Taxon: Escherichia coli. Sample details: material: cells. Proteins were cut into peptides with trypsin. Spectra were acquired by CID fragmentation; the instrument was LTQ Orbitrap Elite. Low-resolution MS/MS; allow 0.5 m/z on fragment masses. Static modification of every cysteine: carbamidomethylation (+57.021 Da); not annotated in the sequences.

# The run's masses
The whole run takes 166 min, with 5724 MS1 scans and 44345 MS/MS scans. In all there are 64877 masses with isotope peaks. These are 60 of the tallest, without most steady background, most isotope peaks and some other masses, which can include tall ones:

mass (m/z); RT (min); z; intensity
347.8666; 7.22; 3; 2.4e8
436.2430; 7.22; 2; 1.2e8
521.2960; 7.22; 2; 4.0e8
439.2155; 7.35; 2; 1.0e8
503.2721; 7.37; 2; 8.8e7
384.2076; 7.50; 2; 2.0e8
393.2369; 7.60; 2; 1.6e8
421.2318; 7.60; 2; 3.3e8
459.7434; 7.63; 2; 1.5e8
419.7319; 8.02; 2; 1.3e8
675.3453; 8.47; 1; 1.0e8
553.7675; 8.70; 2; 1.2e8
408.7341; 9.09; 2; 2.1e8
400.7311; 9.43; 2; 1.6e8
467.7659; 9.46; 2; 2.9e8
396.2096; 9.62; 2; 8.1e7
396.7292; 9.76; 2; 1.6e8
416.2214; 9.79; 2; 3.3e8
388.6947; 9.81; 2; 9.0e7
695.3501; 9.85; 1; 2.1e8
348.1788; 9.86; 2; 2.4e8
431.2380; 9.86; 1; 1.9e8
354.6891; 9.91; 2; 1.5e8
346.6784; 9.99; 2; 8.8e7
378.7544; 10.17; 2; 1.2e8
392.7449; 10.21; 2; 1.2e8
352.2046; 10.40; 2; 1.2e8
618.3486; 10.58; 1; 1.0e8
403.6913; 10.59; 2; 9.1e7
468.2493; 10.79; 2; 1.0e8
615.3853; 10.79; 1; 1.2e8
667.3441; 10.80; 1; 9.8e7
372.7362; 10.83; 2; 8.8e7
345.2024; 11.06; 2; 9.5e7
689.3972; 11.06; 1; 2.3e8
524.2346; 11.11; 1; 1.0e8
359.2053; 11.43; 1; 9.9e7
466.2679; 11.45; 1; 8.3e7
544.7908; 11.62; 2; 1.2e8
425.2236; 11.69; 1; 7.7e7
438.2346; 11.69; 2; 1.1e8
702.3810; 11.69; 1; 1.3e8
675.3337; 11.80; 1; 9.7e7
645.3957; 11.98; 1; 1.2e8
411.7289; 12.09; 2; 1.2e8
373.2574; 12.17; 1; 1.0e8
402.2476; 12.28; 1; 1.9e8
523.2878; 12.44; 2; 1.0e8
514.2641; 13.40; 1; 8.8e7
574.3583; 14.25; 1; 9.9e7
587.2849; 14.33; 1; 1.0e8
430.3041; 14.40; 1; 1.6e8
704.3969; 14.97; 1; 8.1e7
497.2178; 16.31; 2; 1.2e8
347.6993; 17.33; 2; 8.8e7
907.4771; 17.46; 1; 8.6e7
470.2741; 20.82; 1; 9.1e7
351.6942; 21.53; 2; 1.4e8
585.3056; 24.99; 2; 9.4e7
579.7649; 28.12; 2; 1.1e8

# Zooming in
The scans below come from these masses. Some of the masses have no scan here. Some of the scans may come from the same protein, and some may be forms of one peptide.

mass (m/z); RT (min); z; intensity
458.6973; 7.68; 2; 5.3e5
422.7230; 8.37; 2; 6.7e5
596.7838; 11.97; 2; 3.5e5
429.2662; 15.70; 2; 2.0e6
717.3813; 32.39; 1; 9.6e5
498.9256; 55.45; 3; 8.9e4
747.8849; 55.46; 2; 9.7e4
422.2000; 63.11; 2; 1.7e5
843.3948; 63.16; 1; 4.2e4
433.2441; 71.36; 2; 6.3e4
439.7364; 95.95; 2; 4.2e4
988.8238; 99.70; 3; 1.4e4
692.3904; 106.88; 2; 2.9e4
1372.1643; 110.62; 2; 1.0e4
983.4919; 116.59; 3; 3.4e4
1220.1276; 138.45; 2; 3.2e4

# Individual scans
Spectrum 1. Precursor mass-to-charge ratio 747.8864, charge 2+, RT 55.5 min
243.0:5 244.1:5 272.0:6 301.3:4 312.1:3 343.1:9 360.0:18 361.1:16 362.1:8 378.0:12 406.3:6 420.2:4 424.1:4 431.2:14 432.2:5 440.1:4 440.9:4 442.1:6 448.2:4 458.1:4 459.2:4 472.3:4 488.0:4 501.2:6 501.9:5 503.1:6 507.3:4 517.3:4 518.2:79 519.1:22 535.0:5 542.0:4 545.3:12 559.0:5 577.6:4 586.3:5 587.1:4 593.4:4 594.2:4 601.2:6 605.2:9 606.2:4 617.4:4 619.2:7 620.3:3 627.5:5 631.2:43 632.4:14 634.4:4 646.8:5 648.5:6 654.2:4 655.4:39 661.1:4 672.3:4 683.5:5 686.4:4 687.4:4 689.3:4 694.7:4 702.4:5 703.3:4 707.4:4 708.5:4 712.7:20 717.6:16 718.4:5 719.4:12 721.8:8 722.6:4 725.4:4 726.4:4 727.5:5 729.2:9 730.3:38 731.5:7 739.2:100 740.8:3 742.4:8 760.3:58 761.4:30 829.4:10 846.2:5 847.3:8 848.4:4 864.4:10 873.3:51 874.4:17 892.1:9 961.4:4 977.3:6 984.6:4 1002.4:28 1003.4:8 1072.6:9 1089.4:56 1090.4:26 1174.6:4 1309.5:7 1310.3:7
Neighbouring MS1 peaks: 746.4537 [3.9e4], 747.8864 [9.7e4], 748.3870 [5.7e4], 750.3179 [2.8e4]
Likeliest peptide: ANGYSELEISQKR (very high)
From: Carboxy-S-adenosyl-L-methionine synthase (cmoA, Q8XCH6)
Annotation: 243.0 = b3; 378.0 = a4; 431.2 = y3; 432.2 = y3 13C; 501.2 = y4-NH3; 518.2 = y4; 519.1 = y4 13C; 545.3 = y9++; 605.2 = b6-NH3; 606.2 = b6-NH3 13C; 631.2 = y5; 632.4 = y5 13C; 655.4 = y11++; 712.7 = y12++; 760.3 = y6; 761.4 = y6 13C; 846.2 = b8-H2O; 873.3 = y7; 874.4 = y7 13C; 977.3 = b9; 1002.4 = y8; 1003.4 = y8 13C; 1089.4 = y9; 1090.4 = y9 13C; 1309.5 = y11

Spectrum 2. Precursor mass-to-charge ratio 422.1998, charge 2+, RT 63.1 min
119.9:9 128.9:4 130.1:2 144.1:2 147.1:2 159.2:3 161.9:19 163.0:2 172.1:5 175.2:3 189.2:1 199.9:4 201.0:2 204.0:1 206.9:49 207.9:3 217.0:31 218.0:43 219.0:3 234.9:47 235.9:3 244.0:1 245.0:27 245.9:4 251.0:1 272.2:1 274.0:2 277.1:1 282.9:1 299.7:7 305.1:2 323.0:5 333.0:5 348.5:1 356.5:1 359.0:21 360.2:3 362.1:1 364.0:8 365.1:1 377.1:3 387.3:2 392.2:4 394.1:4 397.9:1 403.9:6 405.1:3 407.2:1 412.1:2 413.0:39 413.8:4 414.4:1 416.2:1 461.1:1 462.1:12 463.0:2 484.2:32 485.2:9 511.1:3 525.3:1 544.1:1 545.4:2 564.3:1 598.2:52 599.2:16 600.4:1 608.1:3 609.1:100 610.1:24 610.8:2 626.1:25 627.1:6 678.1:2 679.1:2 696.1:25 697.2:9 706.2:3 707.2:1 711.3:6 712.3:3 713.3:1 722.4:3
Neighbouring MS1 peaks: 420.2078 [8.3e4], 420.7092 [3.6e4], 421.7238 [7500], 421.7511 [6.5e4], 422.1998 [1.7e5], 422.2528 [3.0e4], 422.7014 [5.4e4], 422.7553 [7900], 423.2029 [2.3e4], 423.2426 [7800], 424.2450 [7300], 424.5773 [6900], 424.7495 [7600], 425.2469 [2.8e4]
Likeliest peptide: FSFEDAK (very high)
From: Carboxy-S-adenosyl-L-methionine synthase (cmoA, Q8XCH6)
Annotation: 128.9 = y1-H2O; 199.9 = y2-H2O; 206.9 = a2; 217.0 = b2-H2O; 218.0 = y2; 234.9 = b2; 333.0 = y3; 364.0 = b3-H2O; 365.1 = b3-H2O 13C; 413.0 = p-H2O++; 462.1 = y4; 463.0 = y4 13C; 511.1 = b4; 608.1 = b5-H2O; 609.1 = y5; 610.1 = y5 13C; 626.1 = b5; 627.1 = b5 13C; 678.1 = y6-H2O; 696.1 = y6; 697.2 = b6

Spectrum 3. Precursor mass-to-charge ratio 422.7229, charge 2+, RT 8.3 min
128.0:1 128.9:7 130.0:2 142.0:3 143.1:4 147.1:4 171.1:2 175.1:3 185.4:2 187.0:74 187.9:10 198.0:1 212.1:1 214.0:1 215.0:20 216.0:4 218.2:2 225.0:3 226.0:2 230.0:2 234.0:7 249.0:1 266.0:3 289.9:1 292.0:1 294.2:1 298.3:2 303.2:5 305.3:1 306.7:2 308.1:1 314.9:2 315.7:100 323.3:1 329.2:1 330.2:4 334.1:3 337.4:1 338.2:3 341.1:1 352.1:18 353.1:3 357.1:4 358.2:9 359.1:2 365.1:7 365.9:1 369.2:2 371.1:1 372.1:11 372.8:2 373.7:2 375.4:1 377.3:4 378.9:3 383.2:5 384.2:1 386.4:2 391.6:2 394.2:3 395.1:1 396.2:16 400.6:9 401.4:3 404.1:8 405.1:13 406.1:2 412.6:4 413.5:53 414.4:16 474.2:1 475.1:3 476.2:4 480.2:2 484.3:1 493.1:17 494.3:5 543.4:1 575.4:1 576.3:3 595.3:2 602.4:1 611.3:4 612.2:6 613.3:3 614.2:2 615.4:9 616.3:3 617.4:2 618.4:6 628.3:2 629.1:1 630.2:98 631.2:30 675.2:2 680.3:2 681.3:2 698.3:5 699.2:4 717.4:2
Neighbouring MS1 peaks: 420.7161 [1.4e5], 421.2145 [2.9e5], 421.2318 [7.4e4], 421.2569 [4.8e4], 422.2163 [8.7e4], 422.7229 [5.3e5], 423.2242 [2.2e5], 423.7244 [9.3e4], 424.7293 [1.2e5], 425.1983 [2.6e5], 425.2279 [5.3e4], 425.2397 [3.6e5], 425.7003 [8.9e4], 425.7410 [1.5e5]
Likeliest peptide: TIHQMSK (very high)
From: Uncharacterized transcriptional regulator YjhU (yjhU, P39356)
Annotation: 147.1 = y1; 187.0 = a2; 215.0 = b2; 234.0 = y2; 315.7 = y5++; 334.1 = b3-H2O; 352.1 = b3; 353.1 = b3 13C; 365.1 = y3; 365.9 = y3 13C; 372.1 = y6++; 413.5 = p-H2O++; 475.1 = y4-H2O; 480.2 = b4; 493.1 = y4; 494.3 = y4 13C; 611.3 = b5; 612.2 = y5-H2O; 613.3 = y5-H2O 13C; 630.2 = y5; 631.2 = y5 13C; 698.3 = b6

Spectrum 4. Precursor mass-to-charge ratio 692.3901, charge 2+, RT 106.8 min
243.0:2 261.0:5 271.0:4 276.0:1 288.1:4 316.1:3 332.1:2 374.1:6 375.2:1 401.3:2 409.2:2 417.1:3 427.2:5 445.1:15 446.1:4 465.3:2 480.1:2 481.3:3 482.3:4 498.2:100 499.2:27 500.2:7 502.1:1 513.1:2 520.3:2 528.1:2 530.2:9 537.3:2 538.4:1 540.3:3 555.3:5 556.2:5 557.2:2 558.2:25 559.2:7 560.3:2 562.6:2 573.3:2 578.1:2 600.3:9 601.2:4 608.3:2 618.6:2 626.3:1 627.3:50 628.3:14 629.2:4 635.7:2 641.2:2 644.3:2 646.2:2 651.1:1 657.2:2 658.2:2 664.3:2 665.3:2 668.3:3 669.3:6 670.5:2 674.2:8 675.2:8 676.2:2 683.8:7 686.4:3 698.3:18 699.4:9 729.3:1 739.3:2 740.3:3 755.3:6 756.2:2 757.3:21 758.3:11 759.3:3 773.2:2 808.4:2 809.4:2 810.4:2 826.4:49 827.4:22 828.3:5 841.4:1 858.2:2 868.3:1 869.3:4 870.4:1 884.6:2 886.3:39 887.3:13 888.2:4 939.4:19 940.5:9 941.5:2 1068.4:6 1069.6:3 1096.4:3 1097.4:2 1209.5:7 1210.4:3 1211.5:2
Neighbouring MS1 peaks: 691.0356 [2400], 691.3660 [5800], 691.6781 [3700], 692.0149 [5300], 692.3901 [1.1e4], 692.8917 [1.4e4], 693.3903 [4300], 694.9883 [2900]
Likeliest peptide: LAMELQAEPIIR (very high)
From: Uncharacterized transcriptional regulator YjhU (yjhU, P39356)
Annotation: 271.0 = y2-NH3; 316.1 = b3; 417.1 = a4; 427.2 = b4-H2O; 445.1 = b4; 446.1 = b4 13C; 481.3 = y4-NH3; 498.2 = y4; 499.2 = y4 13C; 530.2 = a5; 540.3 = b5-H2O; 558.2 = b5; 559.2 = b5 13C; 600.3 = y10++; 627.3 = y5; 628.3 = y5 13C; 668.3 = b6-H2O; 669.3 = b6-NH3; 698.3 = y6; 699.4 = y6 13C; 740.3 = b7-NH3; 757.3 = b7; 758.3 = b7 13C; 808.4 = y7-H2O; 826.4 = y7; 827.4 = y7 13C; 869.3 = b8-NH3; 870.4 = b8-NH3 13C; 886.3 = b8; 887.3 = b8 13C; 939.4 = y8; 940.5 = y8 13C; 1096.4 = b10; 1097.4 = b10 13C; 1209.5 = b11; 1210.4 = b11 13C

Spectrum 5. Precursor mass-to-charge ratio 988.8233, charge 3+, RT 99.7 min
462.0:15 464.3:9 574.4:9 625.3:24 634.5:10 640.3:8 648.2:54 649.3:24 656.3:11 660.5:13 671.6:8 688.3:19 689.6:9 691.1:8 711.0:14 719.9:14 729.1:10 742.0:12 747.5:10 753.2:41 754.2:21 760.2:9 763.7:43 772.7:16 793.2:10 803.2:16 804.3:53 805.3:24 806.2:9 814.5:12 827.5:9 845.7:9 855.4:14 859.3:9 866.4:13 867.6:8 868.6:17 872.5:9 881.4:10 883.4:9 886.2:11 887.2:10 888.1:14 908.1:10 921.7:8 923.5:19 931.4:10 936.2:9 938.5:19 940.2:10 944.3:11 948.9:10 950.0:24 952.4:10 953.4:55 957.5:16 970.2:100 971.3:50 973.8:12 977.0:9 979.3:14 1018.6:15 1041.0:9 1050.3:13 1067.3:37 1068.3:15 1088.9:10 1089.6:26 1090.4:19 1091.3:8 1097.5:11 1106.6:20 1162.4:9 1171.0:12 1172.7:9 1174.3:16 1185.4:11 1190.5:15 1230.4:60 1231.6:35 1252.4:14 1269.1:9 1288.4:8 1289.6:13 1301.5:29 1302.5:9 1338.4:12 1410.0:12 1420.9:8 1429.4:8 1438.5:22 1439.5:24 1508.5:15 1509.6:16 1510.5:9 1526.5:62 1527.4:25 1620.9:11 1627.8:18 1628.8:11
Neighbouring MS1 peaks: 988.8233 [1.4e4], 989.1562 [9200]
Likeliest peptide: GAPRPLPDTLATM(ox)TPQAYNSIQYDAEK (very high)
From: Glucans biosynthesis protein D (mdoD, P40120)
Annotation: 462.0 = y4; 625.3 = y5; 719.9 = b14++; 753.2 = y6; 754.2 = y6 13C; 763.7 = y13++; 804.3 = b8; 805.3 = b8 13C; 814.5 = y14++; 866.4 = y7; 867.6 = y7 13C; 938.5 = y16++; 953.4 = y8; 970.2 = y26+++; 973.8 = y17++; 1018.6 = b10; 1050.3 = b20++ or y9-NH3; 1067.3 = y9; 1068.3 = y9 13C; 1089.6 = b11; 1090.4 = b11 13C; 1106.6 = b21++; 1190.5 = b12; 1230.4 = y10; 1231.6 = y10 13C; 1301.5 = y11; 1302.5 = y11 13C; 1429.4 = y12; 1438.5 = b14; 1439.5 = b14 13C; 1526.5 = y13; 1527.4 = y13 13C; 1627.8 = y14; 1628.8 = y14 13C

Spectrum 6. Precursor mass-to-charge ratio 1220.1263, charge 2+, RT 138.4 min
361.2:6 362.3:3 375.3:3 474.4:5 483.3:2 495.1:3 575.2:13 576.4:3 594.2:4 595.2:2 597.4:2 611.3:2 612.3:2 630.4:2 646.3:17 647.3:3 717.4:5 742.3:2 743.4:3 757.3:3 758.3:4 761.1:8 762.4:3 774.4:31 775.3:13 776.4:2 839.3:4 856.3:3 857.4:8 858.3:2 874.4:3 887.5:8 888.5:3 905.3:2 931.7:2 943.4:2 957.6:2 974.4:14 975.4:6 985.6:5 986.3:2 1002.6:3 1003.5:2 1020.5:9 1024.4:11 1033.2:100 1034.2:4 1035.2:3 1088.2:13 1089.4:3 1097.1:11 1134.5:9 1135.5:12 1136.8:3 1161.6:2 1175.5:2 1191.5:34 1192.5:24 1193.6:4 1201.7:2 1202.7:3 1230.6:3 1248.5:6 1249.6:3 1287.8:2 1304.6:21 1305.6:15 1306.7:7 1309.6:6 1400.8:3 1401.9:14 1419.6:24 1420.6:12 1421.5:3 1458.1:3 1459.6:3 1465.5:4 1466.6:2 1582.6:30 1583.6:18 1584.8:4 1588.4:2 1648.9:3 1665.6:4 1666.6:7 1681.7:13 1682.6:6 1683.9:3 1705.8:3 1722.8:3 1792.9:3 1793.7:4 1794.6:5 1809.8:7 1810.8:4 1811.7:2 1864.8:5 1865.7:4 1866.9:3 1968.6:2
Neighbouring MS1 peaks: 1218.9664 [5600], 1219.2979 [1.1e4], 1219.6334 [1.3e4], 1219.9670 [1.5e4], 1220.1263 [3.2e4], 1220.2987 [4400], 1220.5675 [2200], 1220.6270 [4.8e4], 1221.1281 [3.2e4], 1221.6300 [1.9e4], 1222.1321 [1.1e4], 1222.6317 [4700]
Likeliest peptide: FVQPGTQVYDLGCSLGAATLSVR (very high)
From: Carboxy-S-adenosyl-L-methionine synthase (cmoA, Q8XCH6)
Annotation: 361.2 = y3; 474.4 = y4; 575.2 = y5; 576.4 = y5 13C; 612.3 = b6-H2O; 646.3 = y6; 647.3 = y6 13C; 717.4 = y7; 757.3 = y8-NH3; 758.3 = b7; 774.4 = y8; 775.3 = y8 13C; 839.3 = b8-H2O; 857.4 = b8; 858.3 = b8 13C; 887.5 = y9; 888.5 = y9 13C; 905.3 = y17++; 974.4 = y10; 975.4 = y10 13C; 1020.5 = b9; 1024.4 = y20-H2O++ or y20-NH3++; 1033.2 = y20++; 1088.2 = y21-H2O++; 1097.1 = y21++; 1134.5 = y11; 1135.5 = b10; 1191.5 = y12; 1192.5 = y12 13C; 1230.6 = b11-H2O; 1248.5 = b11; 1249.6 = b11 13C; 1304.6 = y13; 1305.6 = b12; 1306.7 = b12 13C; 1419.6 = y14; 1420.6 = y14 13C; 1465.5 = b13; 1466.6 = b13 13C; 1582.6 = y15; 1583.6 = y15 13C; 1665.6 = b15; 1681.7 = y16; 1682.6 = y16 13C; 1722.8 = b16; 1792.9 = y17-NH3; 1793.7 = b17; 1794.6 = b17 13C; 1809.8 = y17; 1810.8 = y17 13C; 1864.8 = b18; 1865.7 = b18 13C

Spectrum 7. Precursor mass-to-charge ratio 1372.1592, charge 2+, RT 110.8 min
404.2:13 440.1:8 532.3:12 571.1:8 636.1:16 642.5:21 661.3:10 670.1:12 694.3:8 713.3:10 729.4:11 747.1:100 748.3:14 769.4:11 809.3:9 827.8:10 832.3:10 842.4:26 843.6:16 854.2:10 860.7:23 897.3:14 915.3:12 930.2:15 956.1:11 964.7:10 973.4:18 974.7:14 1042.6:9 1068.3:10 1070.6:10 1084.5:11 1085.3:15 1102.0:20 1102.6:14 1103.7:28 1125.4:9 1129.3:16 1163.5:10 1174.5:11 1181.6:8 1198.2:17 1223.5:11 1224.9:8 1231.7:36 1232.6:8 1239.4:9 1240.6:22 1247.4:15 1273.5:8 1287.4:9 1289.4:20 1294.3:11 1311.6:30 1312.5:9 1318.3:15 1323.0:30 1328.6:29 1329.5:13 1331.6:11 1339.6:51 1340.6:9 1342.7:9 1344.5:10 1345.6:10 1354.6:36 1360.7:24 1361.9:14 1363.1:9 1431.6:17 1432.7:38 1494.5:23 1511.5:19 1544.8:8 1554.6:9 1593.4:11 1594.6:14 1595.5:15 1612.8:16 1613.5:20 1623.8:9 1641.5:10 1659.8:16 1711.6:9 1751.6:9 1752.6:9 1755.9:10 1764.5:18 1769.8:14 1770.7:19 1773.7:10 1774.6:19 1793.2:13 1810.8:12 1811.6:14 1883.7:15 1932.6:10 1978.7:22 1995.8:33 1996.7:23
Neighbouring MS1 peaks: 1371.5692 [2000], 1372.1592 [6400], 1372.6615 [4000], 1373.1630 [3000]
Likeliest peptide: ALVEEEPSDNDLAEEELLSQGATQR (very high)
From: Sigma-38 (rpoS, A0A096ZJU9)
Annotation: 404.2 = y3; 532.3 = y5; 747.1 = y7; 748.3 = y7 13C; 842.4 = y8-H2O; 843.6 = y8-H2O 13C; 973.4 = y9; 1084.5 = b10; 1102.6 = y10; 1231.7 = y11; 1232.6 = y11 13C; 1360.7 = y12; 1361.9 = y12 13C; 1431.6 = y13; 1544.8 = y14; 1641.5 = b15; 1659.8 = y15; 1770.7 = b16; 1773.7 = y16; 1883.7 = b17; 1978.7 = b18-H2O

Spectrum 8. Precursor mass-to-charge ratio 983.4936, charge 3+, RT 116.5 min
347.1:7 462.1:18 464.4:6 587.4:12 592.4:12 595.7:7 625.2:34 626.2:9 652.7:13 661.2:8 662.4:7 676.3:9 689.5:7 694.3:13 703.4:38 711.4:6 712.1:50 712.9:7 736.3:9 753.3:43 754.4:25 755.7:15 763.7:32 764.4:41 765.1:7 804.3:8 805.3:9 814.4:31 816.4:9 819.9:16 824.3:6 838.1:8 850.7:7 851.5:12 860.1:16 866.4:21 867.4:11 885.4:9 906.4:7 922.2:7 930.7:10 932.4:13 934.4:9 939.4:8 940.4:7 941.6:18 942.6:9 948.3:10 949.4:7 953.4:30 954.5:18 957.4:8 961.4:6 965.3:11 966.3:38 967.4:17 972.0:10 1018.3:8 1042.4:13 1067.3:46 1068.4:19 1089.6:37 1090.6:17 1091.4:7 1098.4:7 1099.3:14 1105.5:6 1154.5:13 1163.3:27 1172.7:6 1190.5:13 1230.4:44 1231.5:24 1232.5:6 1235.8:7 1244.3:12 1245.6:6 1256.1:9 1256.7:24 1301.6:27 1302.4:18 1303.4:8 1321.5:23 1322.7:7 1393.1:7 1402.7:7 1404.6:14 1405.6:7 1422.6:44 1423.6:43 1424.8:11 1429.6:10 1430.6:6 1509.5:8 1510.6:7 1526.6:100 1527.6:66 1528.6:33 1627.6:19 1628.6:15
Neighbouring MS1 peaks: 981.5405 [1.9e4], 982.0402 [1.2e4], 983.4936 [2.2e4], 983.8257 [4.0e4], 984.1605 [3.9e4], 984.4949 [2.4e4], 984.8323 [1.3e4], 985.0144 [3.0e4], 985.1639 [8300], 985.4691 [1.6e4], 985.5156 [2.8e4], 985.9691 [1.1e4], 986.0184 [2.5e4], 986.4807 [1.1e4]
Relative to scan 5, the neutral mass is about 15.99 Da lighter. Shared peaks include that scan's y9, y10, y11, y12, y13, y13++, y14 and y14++. Moved by the same mass, divided by the ion's charge: scan 5's b14 to 1422.6, b14++ to 712.1, b21++ to 1098.4, y16++ to 930.7.
Likeliest peptide: GAPRPLPDTLATMTPQAYNSIQYDAEK (very high)
From: Glucans biosynthesis protein D (mdoD, P40120)
Annotation: 347.1 = y3; 462.1 = y4; 592.4 = b6; 595.7 = b12++; 625.2 = y5; 626.2 = y5 13C; 689.5 = b7; 712.1 = b14++; 736.3 = y6-NH3; 753.3 = y6; 754.4 = y6 13C; 763.7 = y13++; 804.3 = b8; 805.3 = y14-H2O++; 814.4 = y14++; 824.3 = b16++; 860.1 = b17++; 866.4 = y7; 867.4 = y7 13C; 930.7 = y16++; 932.4 = b18-H2O++; 941.6 = b18++; 953.4 = y8; 954.5 = y8 13C; 966.3 = y17++; 1018.3 = b10; 1042.4 = b20++; 1067.3 = y9; 1068.4 = y9 13C; 1089.6 = b11; 1090.6 = b11 13C; 1098.4 = b21++; 1190.5 = b12; 1230.4 = y10; 1231.5 = y10 13C; 1244.3 = b23++; 1301.6 = y11; 1302.4 = y11 13C; 1321.5 = b13; 1322.7 = b13 13C; 1404.6 = b14-H2O; 1422.6 = b14; 1423.6 = b14 13C; 1429.6 = y12; 1430.6 = y12 13C; 1526.6 = y13; 1527.6 = y13 13C; 1627.6 = y14; 1628.6 = y14 13C

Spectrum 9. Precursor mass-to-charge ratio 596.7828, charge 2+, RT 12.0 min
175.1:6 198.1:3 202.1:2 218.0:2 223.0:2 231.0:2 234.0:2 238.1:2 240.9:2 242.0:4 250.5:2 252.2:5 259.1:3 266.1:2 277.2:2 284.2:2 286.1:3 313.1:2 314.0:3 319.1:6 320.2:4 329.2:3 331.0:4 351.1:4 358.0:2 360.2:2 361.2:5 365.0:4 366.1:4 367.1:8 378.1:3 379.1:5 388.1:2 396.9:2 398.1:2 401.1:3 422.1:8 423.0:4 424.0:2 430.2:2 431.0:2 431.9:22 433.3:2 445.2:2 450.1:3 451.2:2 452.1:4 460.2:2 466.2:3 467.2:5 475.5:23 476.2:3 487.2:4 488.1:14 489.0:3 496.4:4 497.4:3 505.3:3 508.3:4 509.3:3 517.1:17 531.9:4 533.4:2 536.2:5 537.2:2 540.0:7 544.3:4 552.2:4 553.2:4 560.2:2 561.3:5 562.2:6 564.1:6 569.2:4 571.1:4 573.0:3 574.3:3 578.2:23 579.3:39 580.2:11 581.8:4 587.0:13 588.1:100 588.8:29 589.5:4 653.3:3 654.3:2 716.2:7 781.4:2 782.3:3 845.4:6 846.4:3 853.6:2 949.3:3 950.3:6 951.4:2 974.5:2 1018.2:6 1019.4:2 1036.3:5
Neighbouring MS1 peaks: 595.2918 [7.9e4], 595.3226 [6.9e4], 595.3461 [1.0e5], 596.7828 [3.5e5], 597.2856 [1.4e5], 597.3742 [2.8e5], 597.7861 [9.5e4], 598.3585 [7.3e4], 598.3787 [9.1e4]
Likeliest peptide: NSEEEVSSRR (very high)
From: Cell division protein FtsQ (ftsQ, P06136)
Annotation: 175.1 = y1; 367.1 = y6++; 401.1 = y3-NH3; 431.9 = a4 or y7++; 488.1 = y4-NH3; 489.0 = y4-NH3 13C; 571.1 = b5-H2O; 588.1 = p-H2O++; 1018.2 = b9; 1019.4 = b9 13C

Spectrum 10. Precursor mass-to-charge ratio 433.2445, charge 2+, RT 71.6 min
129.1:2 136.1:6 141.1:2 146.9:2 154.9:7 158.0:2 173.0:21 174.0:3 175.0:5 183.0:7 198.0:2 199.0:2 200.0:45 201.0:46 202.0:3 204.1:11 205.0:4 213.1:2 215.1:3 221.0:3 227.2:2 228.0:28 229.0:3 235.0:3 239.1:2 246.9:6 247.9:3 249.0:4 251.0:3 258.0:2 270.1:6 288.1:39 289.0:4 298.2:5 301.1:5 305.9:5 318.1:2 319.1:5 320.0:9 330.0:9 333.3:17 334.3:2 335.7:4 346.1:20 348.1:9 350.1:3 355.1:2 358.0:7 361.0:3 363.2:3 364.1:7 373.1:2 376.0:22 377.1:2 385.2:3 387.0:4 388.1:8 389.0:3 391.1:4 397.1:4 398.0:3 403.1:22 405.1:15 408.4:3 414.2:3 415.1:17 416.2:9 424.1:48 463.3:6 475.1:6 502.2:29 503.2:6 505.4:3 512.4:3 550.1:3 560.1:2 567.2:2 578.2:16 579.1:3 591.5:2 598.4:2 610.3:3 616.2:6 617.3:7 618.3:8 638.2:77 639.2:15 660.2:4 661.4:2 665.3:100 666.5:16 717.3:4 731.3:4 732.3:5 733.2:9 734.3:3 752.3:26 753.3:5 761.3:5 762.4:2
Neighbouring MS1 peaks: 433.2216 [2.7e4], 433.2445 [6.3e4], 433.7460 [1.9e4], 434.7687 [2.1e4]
Likeliest peptide: ISYVDLR (very high)
From: Cell division protein FtsQ (ftsQ, P06136)
Annotation: 136.1 = immonium Y; 173.0 = a2; 175.0 = y1; 183.0 = b2-H2O; 201.0 = b2; 270.1 = y2-H2O; 288.1 = y2; 333.3 = y5++; 346.1 = b3-H2O; 364.1 = b3; 403.1 = y3; 424.1 = p-H2O++; 502.2 = y4; 503.2 = y4 13C; 560.1 = b5-H2O; 578.2 = b5; 579.1 = b5 13C; 665.3 = y5; 666.5 = y5 13C; 752.3 = y6; 753.3 = y6 13C

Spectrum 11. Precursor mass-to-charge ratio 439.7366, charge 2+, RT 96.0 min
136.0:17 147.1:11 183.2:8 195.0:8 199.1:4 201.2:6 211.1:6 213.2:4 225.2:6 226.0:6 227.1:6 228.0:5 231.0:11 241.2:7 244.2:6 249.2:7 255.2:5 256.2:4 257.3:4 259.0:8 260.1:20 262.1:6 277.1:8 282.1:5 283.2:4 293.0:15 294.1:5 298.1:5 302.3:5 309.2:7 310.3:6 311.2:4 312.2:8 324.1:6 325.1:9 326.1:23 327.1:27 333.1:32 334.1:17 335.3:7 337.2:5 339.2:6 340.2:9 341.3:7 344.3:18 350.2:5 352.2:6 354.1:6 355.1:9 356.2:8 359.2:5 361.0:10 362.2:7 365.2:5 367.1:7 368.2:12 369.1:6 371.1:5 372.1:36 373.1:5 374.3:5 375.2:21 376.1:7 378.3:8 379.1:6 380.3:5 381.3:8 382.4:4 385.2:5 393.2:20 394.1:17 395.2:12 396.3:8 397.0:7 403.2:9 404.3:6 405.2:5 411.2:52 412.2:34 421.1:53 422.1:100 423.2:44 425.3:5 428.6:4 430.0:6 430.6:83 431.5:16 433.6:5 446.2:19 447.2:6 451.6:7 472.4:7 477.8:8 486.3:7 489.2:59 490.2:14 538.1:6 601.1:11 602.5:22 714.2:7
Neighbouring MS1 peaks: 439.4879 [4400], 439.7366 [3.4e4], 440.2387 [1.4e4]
Likeliest peptide: (ac)-ANLYDLK (low)
From: Uncharacterized HTH-type transcriptional regulator YbdO (ybdO, P77746), if the peptide is right
Annotation: 136.0 = immonium Y; 147.1 = y1; 211.1 = b2-NH3; 260.1 = y2; 324.1 = b3-NH3; 375.2 = y3; 376.1 = y3 13C; 430.6 = p-H2O++; 486.3 = b4-H2O; 601.1 = b5-H2O

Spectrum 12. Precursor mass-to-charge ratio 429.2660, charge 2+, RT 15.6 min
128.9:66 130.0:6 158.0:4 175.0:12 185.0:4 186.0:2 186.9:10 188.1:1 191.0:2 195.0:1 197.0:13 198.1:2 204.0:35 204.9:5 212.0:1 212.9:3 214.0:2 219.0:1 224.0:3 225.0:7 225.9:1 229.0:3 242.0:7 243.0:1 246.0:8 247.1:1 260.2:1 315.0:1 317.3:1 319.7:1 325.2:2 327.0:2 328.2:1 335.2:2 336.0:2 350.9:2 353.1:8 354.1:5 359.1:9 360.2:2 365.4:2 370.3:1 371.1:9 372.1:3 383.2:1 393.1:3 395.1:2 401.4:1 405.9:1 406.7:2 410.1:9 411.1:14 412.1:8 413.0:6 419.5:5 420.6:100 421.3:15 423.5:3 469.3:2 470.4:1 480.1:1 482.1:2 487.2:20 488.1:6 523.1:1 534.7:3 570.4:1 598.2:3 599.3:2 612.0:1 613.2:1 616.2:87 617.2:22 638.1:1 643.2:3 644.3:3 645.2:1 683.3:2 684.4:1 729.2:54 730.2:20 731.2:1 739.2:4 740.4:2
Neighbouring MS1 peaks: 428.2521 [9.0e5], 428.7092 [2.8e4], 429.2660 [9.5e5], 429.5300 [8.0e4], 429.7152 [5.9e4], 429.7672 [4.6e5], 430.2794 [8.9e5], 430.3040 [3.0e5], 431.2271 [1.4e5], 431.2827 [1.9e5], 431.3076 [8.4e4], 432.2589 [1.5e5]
Likeliest peptide: KIEQIAR (very high)
From: Ubiquinone biosynthesis accessory factor UbiK (ubiK, Q46868)
Annotation: 158.0 = y1-NH3; 175.0 = y1; 224.0 = b2-H2O; 225.0 = b2-NH3; 229.0 = y2-NH3; 242.0 = b2; 246.0 = y2; 353.1 = b3-H2O; 359.1 = y3; 360.2 = y3 13C; 371.1 = b3; 487.2 = y4; 488.1 = y4 13C; 598.2 = y5-H2O; 616.2 = y5; 617.2 = y5 13C; 683.3 = b6; 684.4 = b6 13C; 729.2 = y6; 730.2 = y6 13C

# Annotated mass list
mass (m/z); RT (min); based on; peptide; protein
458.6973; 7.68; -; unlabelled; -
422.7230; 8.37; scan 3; TIHQMSK; yjhU
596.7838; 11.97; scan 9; NSEEEVSSRR; ftsQ
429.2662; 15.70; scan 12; KIEQIAR; ubiK
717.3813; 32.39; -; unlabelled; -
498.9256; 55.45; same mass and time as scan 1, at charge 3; ANGYSELEISQKR; cmoA
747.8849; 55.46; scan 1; ANGYSELEISQKR; cmoA
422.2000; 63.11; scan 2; FSFEDAK; cmoA
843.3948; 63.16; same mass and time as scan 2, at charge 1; FSFEDAK; cmoA
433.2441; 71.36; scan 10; ISYVDLR; ftsQ
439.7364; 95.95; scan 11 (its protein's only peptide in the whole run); (ac)-ANLYDLK (only a guess); ybdO, if the peptide is right (rests on one peptide)
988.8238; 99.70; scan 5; GAPRPLPDTLATM(ox)TPQAYNSIQYDAEK; mdoD
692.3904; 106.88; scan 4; LAMELQAEPIIR; yjhU
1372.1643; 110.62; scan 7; ALVEEEPSDNDLAEEELLSQGATQR; rpoS
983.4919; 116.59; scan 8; GAPRPLPDTLATMTPQAYNSIQYDAEK; mdoD
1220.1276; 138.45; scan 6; FVQPGTQVYDLGCSLGAATLSVR; cmoA

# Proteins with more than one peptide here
- Scans 1, 2 and 6: 3 peptides of Carboxy-S-adenosyl-L-methionine synthase (cmoA, Q8XCH6). These scans cover residues 53-75, 166-172 and 187-199 of its 247 residues.
- Scans 3 and 4: 2 peptides of Uncharacterized transcriptional regulator YjhU (yjhU, P39356). These scans cover residues 131-137 and 193-204 of its 328 residues.
- Scans 9 and 10: 2 peptides of Cell division protein FtsQ (ftsQ, P06136). These scans cover residues 10-19 and 241-247 of its 276 residues.